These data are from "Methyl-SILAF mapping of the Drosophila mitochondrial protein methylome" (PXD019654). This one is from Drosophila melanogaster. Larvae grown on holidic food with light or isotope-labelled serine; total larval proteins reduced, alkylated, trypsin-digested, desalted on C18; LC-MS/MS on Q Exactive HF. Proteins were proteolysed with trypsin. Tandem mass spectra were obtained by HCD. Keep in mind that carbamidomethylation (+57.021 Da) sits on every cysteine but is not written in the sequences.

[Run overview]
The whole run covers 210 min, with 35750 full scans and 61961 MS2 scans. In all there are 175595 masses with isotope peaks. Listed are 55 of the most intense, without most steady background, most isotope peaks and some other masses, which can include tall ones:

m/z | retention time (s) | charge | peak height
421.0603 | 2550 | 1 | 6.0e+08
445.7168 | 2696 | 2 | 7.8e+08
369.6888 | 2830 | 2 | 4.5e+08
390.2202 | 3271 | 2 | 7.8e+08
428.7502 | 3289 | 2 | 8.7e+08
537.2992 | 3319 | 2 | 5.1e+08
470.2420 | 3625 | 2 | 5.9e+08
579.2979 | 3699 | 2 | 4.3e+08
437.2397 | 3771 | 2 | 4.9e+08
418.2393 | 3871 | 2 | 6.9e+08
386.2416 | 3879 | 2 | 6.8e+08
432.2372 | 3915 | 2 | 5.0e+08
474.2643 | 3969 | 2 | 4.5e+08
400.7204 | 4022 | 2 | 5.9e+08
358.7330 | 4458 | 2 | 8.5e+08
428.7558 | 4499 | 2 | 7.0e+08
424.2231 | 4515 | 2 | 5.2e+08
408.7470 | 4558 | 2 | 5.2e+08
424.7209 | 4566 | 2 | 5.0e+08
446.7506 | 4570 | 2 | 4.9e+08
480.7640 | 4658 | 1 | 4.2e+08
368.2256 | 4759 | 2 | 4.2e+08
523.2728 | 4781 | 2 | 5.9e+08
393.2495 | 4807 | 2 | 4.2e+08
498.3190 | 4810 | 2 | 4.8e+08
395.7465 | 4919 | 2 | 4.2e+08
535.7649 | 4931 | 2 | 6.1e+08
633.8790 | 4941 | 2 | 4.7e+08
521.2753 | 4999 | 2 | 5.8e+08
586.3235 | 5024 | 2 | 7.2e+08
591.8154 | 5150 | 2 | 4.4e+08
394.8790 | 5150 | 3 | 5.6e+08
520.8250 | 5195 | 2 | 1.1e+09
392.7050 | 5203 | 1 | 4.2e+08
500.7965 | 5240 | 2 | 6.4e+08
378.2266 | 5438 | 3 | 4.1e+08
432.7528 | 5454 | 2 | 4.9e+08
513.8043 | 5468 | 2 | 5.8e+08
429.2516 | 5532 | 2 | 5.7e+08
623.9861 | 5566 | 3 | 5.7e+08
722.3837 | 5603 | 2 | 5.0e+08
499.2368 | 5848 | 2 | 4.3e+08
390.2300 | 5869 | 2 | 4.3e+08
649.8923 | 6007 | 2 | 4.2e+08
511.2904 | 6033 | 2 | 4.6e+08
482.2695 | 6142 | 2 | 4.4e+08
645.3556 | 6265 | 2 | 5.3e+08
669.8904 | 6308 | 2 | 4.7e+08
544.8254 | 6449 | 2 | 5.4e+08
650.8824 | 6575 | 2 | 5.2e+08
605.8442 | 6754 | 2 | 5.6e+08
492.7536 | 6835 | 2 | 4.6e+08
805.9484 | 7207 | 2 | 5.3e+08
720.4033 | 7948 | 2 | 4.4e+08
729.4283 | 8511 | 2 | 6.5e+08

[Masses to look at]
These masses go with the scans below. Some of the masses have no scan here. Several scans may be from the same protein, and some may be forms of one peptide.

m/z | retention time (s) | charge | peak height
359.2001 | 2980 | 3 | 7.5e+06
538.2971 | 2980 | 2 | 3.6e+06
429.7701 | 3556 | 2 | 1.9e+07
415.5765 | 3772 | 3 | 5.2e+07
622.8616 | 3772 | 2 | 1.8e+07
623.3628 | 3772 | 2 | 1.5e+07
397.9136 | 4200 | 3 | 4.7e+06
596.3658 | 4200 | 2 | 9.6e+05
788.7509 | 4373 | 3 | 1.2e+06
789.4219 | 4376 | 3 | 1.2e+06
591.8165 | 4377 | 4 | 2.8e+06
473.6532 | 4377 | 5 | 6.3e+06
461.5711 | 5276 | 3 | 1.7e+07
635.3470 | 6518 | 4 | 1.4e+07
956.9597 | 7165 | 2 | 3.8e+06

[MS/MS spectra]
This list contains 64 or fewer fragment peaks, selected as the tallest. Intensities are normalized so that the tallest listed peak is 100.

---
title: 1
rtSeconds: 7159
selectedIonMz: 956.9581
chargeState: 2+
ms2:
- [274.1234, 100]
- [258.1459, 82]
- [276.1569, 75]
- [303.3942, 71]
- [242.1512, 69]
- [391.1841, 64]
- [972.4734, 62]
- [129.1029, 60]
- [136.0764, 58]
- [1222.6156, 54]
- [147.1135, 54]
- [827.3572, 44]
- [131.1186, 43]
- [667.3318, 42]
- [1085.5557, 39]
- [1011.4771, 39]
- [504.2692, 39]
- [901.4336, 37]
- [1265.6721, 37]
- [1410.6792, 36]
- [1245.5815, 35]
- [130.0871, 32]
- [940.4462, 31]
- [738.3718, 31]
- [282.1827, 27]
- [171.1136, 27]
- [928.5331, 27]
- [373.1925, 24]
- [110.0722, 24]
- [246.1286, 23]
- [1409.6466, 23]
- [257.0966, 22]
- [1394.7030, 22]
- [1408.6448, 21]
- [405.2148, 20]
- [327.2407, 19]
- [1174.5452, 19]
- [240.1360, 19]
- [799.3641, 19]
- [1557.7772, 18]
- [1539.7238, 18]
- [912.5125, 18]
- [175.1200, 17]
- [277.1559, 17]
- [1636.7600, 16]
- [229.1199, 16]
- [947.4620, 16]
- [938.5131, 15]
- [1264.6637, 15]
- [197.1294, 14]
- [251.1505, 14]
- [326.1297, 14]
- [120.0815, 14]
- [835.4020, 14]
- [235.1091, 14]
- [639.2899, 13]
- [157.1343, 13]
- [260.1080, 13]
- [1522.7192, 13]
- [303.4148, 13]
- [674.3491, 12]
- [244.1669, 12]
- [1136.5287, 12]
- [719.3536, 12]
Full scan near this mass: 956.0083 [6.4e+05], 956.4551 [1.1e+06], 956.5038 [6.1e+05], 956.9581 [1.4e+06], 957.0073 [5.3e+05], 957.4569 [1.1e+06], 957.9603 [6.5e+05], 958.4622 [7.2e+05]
Explained peaks: y1 +K = 147.1135; y2 +E = 276.1569; y3 +D = 391.1841; y4 +L = 504.2692; y5 +Y = 667.3318; y6 +A = 738.3718; y7 +Y = 901.4336; y8 +A = 972.4734; y9 +L = 1085.5557; y10 +H = 1222.6156; y12 +GM = 1410.6792; y13 +E = 1539.7238; b2 +LC = 274.1234; b3 +V = 373.1925; b7 = 827.3572; b8 +L = 940.4462; b9 +A = 1011.4771; b10 +Y = 1174.5452; b11 +A = 1245.5815; b12 +Y = 1408.6448; b14 +LD = 1636.7600; y1-H2O = 129.1029; y1-NH3 = 130.0871; y2-H2O = 258.1459; a2 = 246.1286; a7 = 799.3641; int VE = 229.1199; int AY = 235.1091; int HL = 251.1505; int CV = 260.1080; int YL = 277.1559; int GMH = 326.1297; H immonium = 110.0722; Y immonium = 136.0764; b12 13C = 1409.6466
Candidate peptides:
1) LCVEGMHLAYAYLDEK as its M+1 isotope (confidence 0.99)

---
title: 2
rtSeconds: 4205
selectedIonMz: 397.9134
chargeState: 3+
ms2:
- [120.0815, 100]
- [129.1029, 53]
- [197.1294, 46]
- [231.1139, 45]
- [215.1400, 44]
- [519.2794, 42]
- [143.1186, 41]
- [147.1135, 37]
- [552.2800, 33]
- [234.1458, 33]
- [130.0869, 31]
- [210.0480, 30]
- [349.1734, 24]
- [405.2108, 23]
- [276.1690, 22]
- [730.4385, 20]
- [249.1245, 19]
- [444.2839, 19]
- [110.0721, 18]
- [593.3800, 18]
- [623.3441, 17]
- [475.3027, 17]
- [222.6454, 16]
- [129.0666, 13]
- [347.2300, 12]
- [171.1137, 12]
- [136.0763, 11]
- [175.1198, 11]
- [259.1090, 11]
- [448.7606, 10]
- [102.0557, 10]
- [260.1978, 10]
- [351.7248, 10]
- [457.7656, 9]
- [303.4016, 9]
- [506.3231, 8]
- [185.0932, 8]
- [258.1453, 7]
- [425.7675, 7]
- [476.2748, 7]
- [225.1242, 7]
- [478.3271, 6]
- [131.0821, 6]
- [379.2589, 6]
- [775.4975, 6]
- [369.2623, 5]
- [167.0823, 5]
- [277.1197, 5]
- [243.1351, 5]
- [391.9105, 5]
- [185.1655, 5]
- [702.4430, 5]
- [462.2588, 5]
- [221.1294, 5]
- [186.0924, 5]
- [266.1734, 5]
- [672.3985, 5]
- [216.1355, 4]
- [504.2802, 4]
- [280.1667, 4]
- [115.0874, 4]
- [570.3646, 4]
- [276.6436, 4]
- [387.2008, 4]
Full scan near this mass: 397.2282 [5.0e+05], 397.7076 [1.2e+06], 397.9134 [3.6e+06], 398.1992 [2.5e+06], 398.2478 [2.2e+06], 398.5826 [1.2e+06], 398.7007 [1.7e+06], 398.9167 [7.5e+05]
Explained peaks: y1 +K = 147.1135; y2 +L = 260.1978; y3 +S = 347.2300; y4 +P = 444.2839; y4^2 = 222.6454; y7^2 +LRH = 425.7675; y8^2 +V = 475.3027; b2 +EI = 243.1351; y1-H2O = 129.1029; y1-NH3 = 130.0869; b2-H2O = 225.1242; b5-H2O = 593.3800; b6-H2O = 730.4385; b8-H2O^2 = 457.7656; a1 = 102.0557; a2 = 215.1400; parent-H2O^3 = 391.9105; int VLR = 369.2623; int VLRH = 506.3231; H immonium = 110.0721
Candidate peptides:
1) EIVLRHPSLK (confidence 0.99)

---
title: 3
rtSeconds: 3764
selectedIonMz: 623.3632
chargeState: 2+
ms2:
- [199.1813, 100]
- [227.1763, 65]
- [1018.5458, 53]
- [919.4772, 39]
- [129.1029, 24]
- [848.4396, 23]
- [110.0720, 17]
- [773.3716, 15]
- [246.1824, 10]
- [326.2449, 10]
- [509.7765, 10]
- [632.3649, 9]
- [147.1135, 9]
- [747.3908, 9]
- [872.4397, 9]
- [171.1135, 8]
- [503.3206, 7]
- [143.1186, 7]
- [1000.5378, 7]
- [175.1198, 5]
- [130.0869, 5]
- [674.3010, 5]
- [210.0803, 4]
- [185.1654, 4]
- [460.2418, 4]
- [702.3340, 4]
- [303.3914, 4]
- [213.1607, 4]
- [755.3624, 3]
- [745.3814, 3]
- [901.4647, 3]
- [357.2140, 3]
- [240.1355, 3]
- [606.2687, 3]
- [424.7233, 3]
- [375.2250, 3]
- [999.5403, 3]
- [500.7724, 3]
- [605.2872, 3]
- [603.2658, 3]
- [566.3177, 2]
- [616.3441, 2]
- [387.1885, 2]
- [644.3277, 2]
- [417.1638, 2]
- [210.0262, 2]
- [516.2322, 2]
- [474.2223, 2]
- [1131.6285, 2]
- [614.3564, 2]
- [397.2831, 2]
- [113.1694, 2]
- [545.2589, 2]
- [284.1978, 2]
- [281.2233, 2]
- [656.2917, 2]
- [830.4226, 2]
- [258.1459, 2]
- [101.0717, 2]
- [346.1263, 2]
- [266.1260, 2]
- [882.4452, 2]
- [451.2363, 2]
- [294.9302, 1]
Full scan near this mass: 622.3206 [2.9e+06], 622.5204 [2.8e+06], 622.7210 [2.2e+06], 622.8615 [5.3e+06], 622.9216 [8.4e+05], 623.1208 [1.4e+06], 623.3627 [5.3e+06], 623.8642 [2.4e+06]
Explained peaks: y1 +K = 147.1135; y2 +V = 246.1824; y3 +E = 375.2250; y4 +K = 503.3206; y5 +E = 632.3649; y6 +D = 747.3908; y7 +T = 848.4396; y7^2 = 424.7233; y8 +A = 919.4772; y8^2 = 460.2418; y9 +V = 1018.5458; y9^2 = 509.7765; y10 +I = 1131.6285; y10^2 = 566.3177; b2 +LI = 227.1763; b3 +V = 326.2449; b4 +A = 397.2831; b9 = 999.5403; y1-H2O = 129.1029; y1-NH3 = 130.0869; y3-H2O = 357.2140; y7-H2O = 830.4226; y8-H2O = 901.4647; y8-H2O^2 = 451.2363; y9-H2O = 1000.5378; y9-H2O^2 = 500.7724; a2 = 199.1813; int VA-CO = 143.1186; int VA = 171.1135; int IV-CO = 185.1654; int IV = 213.1607; int EK-H2O = 240.1355; int EK = 258.1459; int IVA = 284.1978; int TDE = 346.1263; int EKE = 387.1885; int ATDE = 417.1638; int TDEK = 474.2223
Candidate peptides:
1) LIVATDEKEVK as its M+1 isotope (confidence 0.99)

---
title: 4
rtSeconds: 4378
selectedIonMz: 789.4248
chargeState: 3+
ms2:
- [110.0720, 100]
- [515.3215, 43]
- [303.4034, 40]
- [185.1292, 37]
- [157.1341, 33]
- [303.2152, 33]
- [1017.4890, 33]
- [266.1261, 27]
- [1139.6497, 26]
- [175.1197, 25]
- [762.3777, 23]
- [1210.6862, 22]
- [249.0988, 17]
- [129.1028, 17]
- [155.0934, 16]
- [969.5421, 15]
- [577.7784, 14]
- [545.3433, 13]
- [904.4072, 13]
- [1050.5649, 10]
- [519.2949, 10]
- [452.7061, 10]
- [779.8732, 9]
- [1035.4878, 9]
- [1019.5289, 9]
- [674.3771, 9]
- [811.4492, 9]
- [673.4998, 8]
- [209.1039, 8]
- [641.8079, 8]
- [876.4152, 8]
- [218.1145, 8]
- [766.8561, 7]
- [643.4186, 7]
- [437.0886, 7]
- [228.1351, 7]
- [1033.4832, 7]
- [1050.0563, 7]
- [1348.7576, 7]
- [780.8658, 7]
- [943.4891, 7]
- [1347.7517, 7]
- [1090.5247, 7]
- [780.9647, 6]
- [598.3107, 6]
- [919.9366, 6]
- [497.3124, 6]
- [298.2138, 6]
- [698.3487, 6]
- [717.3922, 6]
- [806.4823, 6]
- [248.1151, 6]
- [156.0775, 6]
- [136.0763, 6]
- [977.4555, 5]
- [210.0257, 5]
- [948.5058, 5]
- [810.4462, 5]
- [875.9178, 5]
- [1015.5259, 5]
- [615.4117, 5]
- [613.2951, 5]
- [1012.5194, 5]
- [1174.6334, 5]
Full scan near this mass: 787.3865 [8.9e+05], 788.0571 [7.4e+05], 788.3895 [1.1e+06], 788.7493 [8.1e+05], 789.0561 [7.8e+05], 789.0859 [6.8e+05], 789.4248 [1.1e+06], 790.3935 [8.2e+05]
Explained peaks: y5 = 515.3215; y6 +K = 643.4186; y7 +Y = 806.4823; y8 +Y = 969.5421; y10 +GI = 1139.6497; y11 +A = 1210.6862; y12 +H = 1347.7517; y12^2 = 674.3771; y20^2 = 1050.0563; b2 +HQ = 266.1261; b9 = 904.4072; b9^2 = 452.7061; b10 +I = 1017.4890; b11^2 +H = 577.7784; b12^2 +A = 613.2951; b13^2 +G = 641.8079; b14^2 +I = 698.3487; b15^2 +Y = 779.8732; y1-H2O = 129.1028; y5-H2O = 497.3124; b2-H2O = 248.1151; b2-NH3 = 249.0988; a9 = 876.4152; int HA = 209.1039; H immonium = 110.0720; Y immonium = 136.0763; y20^2 13C = 1050.5649; y12 13C = 1348.7576
Candidate peptides:
1) HQSGHNSGVIHAGIYYKPGTLK as its M+2 isotope (confidence 0.90)

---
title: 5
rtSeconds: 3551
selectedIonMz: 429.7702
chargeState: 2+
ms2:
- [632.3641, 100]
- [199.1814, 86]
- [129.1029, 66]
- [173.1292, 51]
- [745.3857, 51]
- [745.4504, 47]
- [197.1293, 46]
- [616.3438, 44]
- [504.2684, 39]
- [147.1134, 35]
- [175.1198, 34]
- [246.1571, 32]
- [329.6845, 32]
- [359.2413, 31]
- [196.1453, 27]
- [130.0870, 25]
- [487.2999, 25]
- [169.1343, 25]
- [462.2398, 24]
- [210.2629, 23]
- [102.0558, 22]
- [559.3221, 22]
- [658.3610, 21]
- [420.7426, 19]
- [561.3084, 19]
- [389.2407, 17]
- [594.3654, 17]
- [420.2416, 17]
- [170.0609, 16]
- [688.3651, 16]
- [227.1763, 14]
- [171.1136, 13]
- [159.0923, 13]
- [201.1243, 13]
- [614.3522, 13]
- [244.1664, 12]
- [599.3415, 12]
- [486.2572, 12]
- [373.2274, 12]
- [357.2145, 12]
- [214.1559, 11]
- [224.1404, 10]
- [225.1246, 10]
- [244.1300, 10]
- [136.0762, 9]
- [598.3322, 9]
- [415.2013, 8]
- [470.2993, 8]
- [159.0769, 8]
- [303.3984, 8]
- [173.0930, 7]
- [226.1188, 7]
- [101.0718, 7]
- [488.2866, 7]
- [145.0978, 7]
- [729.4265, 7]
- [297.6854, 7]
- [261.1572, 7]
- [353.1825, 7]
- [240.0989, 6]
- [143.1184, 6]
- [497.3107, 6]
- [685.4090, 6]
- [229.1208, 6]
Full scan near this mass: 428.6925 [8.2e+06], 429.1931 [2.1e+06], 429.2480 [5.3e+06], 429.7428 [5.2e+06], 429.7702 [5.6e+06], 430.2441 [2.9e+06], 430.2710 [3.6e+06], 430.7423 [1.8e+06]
Explained peaks: y1 +K = 147.1134; y3 +LE = 389.2407; y4 +D = 504.2684; y5 +K = 632.3641; y6 +L = 745.4504; y6^2 = 373.2274; b2 +LL = 227.1763; b4 +KD = 470.2993; y1-H2O = 129.1029; y1-NH3 = 130.0870; y4-H2O = 486.2572; y5-H2O = 614.3522; a2 = 199.1814; int LKD = 357.2145; E immonium = 102.0558
Candidate peptides:
1) LLKDLEK (confidence 0.85)
Probable second peptide in the scan: LGEAEIAR, charge 2, m/z 429.74; its peaks: b2 = 171.1136; y1 = 175.1198; y2 = 246.1571; y3 = 359.2413; y4 = 488.2866; y5 = 559.3221; y6 = 688.3651; y7 = 745.3857

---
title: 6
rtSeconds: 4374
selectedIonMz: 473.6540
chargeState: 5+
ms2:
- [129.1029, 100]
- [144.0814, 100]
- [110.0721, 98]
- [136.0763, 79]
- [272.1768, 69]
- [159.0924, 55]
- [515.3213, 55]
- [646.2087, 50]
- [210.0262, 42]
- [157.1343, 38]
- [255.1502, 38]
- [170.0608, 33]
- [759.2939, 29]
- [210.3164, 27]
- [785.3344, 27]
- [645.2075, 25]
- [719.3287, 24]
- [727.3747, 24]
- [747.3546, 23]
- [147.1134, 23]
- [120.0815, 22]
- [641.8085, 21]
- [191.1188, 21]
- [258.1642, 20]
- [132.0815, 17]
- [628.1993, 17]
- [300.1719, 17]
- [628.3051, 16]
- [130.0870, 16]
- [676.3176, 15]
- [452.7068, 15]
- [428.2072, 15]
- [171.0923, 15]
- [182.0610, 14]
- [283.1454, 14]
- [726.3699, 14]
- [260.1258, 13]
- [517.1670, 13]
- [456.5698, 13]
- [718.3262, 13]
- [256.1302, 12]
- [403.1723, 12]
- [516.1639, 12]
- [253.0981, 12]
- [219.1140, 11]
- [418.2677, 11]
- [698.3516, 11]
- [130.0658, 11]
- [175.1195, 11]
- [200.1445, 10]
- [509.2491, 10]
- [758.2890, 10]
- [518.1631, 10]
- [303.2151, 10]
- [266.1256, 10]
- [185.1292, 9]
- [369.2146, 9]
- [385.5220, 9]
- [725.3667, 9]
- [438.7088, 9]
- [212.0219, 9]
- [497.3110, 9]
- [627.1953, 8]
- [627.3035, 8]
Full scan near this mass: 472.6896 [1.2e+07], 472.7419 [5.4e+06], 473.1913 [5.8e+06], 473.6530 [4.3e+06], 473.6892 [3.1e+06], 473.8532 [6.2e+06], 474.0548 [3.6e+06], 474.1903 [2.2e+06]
Explained peaks: y1 +K = 147.1134; y4 +GTL = 418.2677; y5 +P = 515.3213; y5^2 = 258.1642; b2 +HQ = 266.1256; b8^2 = 403.1723; b9^2 +V = 452.7068; b10^2 +I = 509.2491; b11^3 +H = 385.5220; b13^2 +AG = 641.8085; b13^3 = 428.2072; b14^2 +I = 698.3516; y1-H2O = 129.1029; y1-NH3 = 130.0870; y5-H2O = 497.3110; int PGT = 256.1302; int PGTL = 369.2146; H immonium = 110.0721; Y immonium = 136.0763
Candidate peptides:
1) HQSGHNSGVIHAGIYYKPGTLK (confidence 0.90)

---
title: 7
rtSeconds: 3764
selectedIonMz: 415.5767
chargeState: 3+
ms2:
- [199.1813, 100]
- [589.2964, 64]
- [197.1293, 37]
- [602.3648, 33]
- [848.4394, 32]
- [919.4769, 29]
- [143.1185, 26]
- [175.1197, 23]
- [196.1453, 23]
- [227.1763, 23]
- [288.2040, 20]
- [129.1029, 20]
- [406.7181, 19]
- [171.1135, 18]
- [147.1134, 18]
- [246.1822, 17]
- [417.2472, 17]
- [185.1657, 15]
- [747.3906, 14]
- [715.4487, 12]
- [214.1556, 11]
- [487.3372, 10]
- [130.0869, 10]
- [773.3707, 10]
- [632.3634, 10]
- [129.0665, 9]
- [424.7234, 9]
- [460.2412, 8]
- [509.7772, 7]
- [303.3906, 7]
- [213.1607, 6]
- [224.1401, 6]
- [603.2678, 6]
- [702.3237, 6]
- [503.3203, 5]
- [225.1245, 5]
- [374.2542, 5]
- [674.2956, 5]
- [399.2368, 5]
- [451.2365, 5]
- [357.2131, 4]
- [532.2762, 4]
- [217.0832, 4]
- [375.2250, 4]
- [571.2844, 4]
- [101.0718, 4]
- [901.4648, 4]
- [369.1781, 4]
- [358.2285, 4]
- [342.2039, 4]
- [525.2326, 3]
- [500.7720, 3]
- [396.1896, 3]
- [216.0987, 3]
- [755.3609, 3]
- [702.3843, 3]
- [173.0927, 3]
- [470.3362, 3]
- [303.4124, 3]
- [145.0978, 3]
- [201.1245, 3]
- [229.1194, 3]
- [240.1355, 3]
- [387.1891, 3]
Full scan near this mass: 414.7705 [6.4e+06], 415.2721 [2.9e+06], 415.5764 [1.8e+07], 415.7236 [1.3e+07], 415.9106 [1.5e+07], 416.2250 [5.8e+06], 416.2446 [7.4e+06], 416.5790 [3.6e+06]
Explained peaks: y1 +K = 147.1134; y2 +V = 246.1822; y3 +E = 375.2250; y4 +K = 503.3203; y5 +E = 632.3634; y6 +D = 747.3906; y7 +T = 848.4394; y7^2 = 424.7234; y8 +A = 919.4769; y8^2 = 460.2412; y9^2 +V = 509.7772; b2 +LI = 227.1763; y1-H2O = 129.1029; y1-NH3 = 130.0869; y3-H2O = 357.2131; y8-H2O = 901.4648; y8-H2O^2 = 451.2365; y9-H2O^2 = 500.7720; a2 = 199.1813; int EKE-H2O = 369.1781; int EKE = 387.1891
Candidate peptides:
1) LIVATDEKEVK (confidence 0.99)

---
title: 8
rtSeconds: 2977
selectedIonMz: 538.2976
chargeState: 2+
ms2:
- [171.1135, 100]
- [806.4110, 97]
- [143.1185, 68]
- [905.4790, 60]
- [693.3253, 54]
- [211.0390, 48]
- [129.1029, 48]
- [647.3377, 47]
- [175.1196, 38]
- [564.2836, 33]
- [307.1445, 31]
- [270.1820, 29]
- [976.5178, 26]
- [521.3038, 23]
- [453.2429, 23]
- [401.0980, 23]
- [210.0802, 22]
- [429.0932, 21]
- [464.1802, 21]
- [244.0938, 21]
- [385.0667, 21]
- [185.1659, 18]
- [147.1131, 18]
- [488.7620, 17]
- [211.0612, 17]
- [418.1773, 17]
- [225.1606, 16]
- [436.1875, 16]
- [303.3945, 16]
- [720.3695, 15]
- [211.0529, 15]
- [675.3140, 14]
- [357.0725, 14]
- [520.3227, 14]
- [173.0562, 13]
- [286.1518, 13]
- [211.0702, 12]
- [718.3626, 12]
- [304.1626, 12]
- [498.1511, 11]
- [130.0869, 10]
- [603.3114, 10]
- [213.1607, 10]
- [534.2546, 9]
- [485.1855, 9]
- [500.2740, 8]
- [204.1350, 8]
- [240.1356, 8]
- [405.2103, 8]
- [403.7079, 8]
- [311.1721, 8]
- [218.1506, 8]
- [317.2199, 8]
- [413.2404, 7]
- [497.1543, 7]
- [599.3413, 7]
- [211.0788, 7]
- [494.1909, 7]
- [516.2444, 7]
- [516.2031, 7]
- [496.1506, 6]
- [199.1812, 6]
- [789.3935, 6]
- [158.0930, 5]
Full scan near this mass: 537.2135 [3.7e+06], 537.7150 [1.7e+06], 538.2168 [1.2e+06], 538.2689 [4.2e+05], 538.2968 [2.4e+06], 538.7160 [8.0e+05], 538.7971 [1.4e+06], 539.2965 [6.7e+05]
Explained peaks: y1 +K = 147.1131; y2 +C = 307.1445; y3 +E = 436.1875; y4 +K = 564.2836; y5 +E = 693.3253; y6 +L = 806.4110; y6^2 = 403.7079; y7 +V = 905.4790; y7^2 = 453.2429; y8 +A = 976.5178; y8^2 = 488.7620; b2 +VA = 171.1135; b3 +V = 270.1820; y1-H2O = 129.1029; y1-NH3 = 130.0869; y3-H2O = 418.1773; y5-H2O = 675.3140; a2 = 143.1185; int VL-CO = 185.1659; int VL = 213.1607; int AVLE = 413.2404; int LEKE = 500.2740
Candidate peptides:
1) VAVLEKECK (confidence 0.99)

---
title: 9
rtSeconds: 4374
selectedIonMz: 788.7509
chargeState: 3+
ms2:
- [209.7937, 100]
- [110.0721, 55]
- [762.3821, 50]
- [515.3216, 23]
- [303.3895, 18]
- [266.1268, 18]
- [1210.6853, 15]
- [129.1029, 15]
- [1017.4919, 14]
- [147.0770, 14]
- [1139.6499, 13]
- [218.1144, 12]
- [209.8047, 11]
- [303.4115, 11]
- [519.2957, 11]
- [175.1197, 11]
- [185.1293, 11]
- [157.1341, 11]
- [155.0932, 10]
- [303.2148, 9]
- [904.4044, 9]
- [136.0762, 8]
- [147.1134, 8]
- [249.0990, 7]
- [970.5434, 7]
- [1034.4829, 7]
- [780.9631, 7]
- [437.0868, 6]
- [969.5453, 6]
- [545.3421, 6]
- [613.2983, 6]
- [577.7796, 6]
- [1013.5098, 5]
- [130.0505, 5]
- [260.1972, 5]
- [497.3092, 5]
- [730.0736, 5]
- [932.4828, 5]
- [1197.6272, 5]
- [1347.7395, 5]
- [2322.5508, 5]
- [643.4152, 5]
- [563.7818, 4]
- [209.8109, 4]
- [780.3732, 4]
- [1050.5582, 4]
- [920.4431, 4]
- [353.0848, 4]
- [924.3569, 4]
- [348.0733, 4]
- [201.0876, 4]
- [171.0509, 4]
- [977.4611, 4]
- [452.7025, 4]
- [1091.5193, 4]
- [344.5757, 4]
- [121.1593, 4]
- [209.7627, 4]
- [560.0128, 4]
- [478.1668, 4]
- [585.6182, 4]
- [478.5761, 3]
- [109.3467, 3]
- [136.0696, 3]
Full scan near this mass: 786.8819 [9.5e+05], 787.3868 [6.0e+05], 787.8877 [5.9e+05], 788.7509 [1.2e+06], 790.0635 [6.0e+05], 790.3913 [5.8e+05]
The same neutral mass as scan 6, at another charge and at about the same time. The peaks in common include scan 6's b2, b9^2, y1 and y5.
Explained peaks: y1 +K = 147.1134; y2 +L = 260.1972; y5 +PGT = 515.3216; y6 +K = 643.4152; y8 +YY = 969.5453; y10 +GI = 1139.6499; y11 +A = 1210.6853; y12 +H = 1347.7395; b2 +HQ = 266.1268; b9 = 904.4044; b9^2 = 452.7025; b10 +I = 1017.4919; b11^2 +H = 577.7796; b12^2 +A = 613.2983; y1-H2O = 129.1029; y5-H2O = 497.3092; b2-NH3 = 249.0990; H immonium = 110.0721; Y immonium = 136.0762; y8 13C = 970.5434
Candidate peptides:
1) HQSGHNSGVIHAGIYYKPGTLK (confidence 0.90)

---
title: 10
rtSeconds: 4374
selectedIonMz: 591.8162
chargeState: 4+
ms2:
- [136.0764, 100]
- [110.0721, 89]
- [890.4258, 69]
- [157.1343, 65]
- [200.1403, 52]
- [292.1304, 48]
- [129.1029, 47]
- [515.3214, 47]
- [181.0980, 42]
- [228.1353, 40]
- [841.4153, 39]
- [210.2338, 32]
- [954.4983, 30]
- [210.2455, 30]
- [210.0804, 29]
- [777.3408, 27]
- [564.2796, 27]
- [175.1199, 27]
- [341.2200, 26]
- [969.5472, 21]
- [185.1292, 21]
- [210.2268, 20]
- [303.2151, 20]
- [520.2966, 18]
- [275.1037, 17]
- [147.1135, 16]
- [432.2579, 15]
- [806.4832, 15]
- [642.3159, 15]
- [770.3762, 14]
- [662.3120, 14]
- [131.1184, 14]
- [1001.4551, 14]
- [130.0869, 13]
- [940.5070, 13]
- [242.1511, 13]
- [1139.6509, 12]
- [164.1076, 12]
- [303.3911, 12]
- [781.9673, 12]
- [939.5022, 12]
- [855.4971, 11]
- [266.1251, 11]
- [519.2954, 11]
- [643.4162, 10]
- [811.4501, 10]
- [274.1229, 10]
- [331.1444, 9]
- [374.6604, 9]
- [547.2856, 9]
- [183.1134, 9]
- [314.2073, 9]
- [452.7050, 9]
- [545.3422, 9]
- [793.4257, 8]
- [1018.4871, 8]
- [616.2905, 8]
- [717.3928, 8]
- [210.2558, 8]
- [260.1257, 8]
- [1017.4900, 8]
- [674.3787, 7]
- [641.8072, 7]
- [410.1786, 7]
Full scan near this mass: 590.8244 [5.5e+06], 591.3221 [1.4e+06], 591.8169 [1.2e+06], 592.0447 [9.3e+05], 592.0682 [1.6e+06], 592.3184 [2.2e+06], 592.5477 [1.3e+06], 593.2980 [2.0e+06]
Same neutral mass as scan 6, at another charge and at about the same time. Recurring here: that scan's b2, b9^2, b13^2, y1 and y5.
Explained peaks: y1 +K = 147.1135; y5 = 515.3214; y6 +K = 643.4162; y7 +Y = 806.4832; y8 +Y = 969.5472; y10 +GI = 1139.6509; y12^2 +HA = 674.3787; b2 +HQ = 266.1251; b4 +SG = 410.1786; b5^2 +H = 274.1229; b6^2 +N = 331.1444; b7^2 +S = 374.6604; b9^2 +GV = 452.7050; b10 +I = 1017.4900; b13^2 +HAG = 641.8072; y1-H2O = 129.1029; y1-NH3 = 130.0869; int AGI = 242.1511; H immonium = 110.0721; Y immonium = 136.0764
Candidate peptides:
1) HQSGHNSGVIHAGIYYKPGTLK (confidence 0.99)
Probable second peptide in the scan: YQLDDDASVR, charge 2, m/z 591.28; its peaks: y1 = 175.1199; b2 = 292.1304; y4 = 432.2579; y5 = 547.2856; y6 = 662.3120; y7 = 777.3408; y8 = 890.4258; y9 = 1018.4871

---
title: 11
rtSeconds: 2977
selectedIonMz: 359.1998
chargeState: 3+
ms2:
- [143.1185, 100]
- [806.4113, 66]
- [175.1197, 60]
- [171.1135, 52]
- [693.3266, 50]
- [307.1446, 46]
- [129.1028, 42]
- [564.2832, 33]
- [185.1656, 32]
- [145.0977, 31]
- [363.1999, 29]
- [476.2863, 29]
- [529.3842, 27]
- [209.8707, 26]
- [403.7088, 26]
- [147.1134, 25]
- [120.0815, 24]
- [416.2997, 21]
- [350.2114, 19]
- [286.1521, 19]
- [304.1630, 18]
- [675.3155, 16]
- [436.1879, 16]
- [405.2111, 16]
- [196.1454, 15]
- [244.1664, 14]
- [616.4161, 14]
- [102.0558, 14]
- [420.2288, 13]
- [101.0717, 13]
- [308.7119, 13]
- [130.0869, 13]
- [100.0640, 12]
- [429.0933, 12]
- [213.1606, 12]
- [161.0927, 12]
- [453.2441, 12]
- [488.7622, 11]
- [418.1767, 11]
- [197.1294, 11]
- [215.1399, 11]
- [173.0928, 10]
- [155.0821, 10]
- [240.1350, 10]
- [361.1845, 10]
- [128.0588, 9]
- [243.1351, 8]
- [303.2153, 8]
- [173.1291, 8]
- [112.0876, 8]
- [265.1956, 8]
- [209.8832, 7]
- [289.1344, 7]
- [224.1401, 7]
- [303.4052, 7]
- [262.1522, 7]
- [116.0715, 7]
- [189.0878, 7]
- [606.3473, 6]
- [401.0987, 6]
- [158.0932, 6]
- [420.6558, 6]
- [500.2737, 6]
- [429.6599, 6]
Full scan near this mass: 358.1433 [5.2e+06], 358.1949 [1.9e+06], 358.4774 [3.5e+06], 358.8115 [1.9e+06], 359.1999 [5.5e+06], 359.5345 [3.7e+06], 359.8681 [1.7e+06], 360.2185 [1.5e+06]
The same neutral mass as scan 8, at another charge and at about the same time. Shared peaks include scan 8's y2, y3, y4, y5, y6, y6^2, y7^2 and y8^2.
Explained peaks: y1 +K = 147.1134; y2 +C = 307.1446; y3 +E = 436.1879; y4 +K = 564.2832; y5 +E = 693.3266; y6 +L = 806.4113; y6^2 = 403.7088; y7^2 +V = 453.2441; y8^2 +A = 488.7622; b2 +VA = 171.1135; y1-H2O = 129.1028; y1-NH3 = 130.0869; y2-H2O = 289.1344; y3-H2O = 418.1767; y5-H2O = 675.3155; a2 = 143.1185; int LEKE = 500.2737; E immonium = 102.0558
Candidate peptides:
1) VAVLEKECK (confidence 0.99)

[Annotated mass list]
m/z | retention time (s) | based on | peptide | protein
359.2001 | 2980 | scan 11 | VAVLEKECK | L2HGDH
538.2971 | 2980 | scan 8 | VAVLEKECK | L2HGDH
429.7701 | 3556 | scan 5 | LLKDLEK | L2HGDH
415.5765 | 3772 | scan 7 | LIVATDEKEVK | L2HGDH
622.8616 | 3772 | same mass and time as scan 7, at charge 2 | LIVATDEKEVK | L2HGDH
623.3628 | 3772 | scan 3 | LIVATDEKEVK as its M+1 isotope | L2HGDH
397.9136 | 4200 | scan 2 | EIVLRHPSLK | L2HGDH
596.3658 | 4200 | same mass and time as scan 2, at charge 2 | EIVLRHPSLK | L2HGDH
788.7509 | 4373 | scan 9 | HQSGHNSGVIHAGIYYKPGTLK | L2HGDH
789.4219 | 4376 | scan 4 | HQSGHNSGVIHAGIYYKPGTLK as its M+2 isotope | L2HGDH
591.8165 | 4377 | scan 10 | HQSGHNSGVIHAGIYYKPGTLK | L2HGDH
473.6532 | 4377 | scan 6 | HQSGHNSGVIHAGIYYKPGTLK | L2HGDH
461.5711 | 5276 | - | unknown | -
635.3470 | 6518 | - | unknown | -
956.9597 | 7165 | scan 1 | LCVEGMHLAYAYLDEK as its M+1 isotope | L2HGDH

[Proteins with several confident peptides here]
- Scans 1, 2, 3, 4, 5, 6, 7, 8, 9, 10 and 11: 6 peptides of L-2-hydroxyglutarate dehydrogenase, mitochondrial (L2HGDH, Q9VJ28). These scans cover residues 60-78, 82-103, 106-121 and 131-148 of its 455 residues.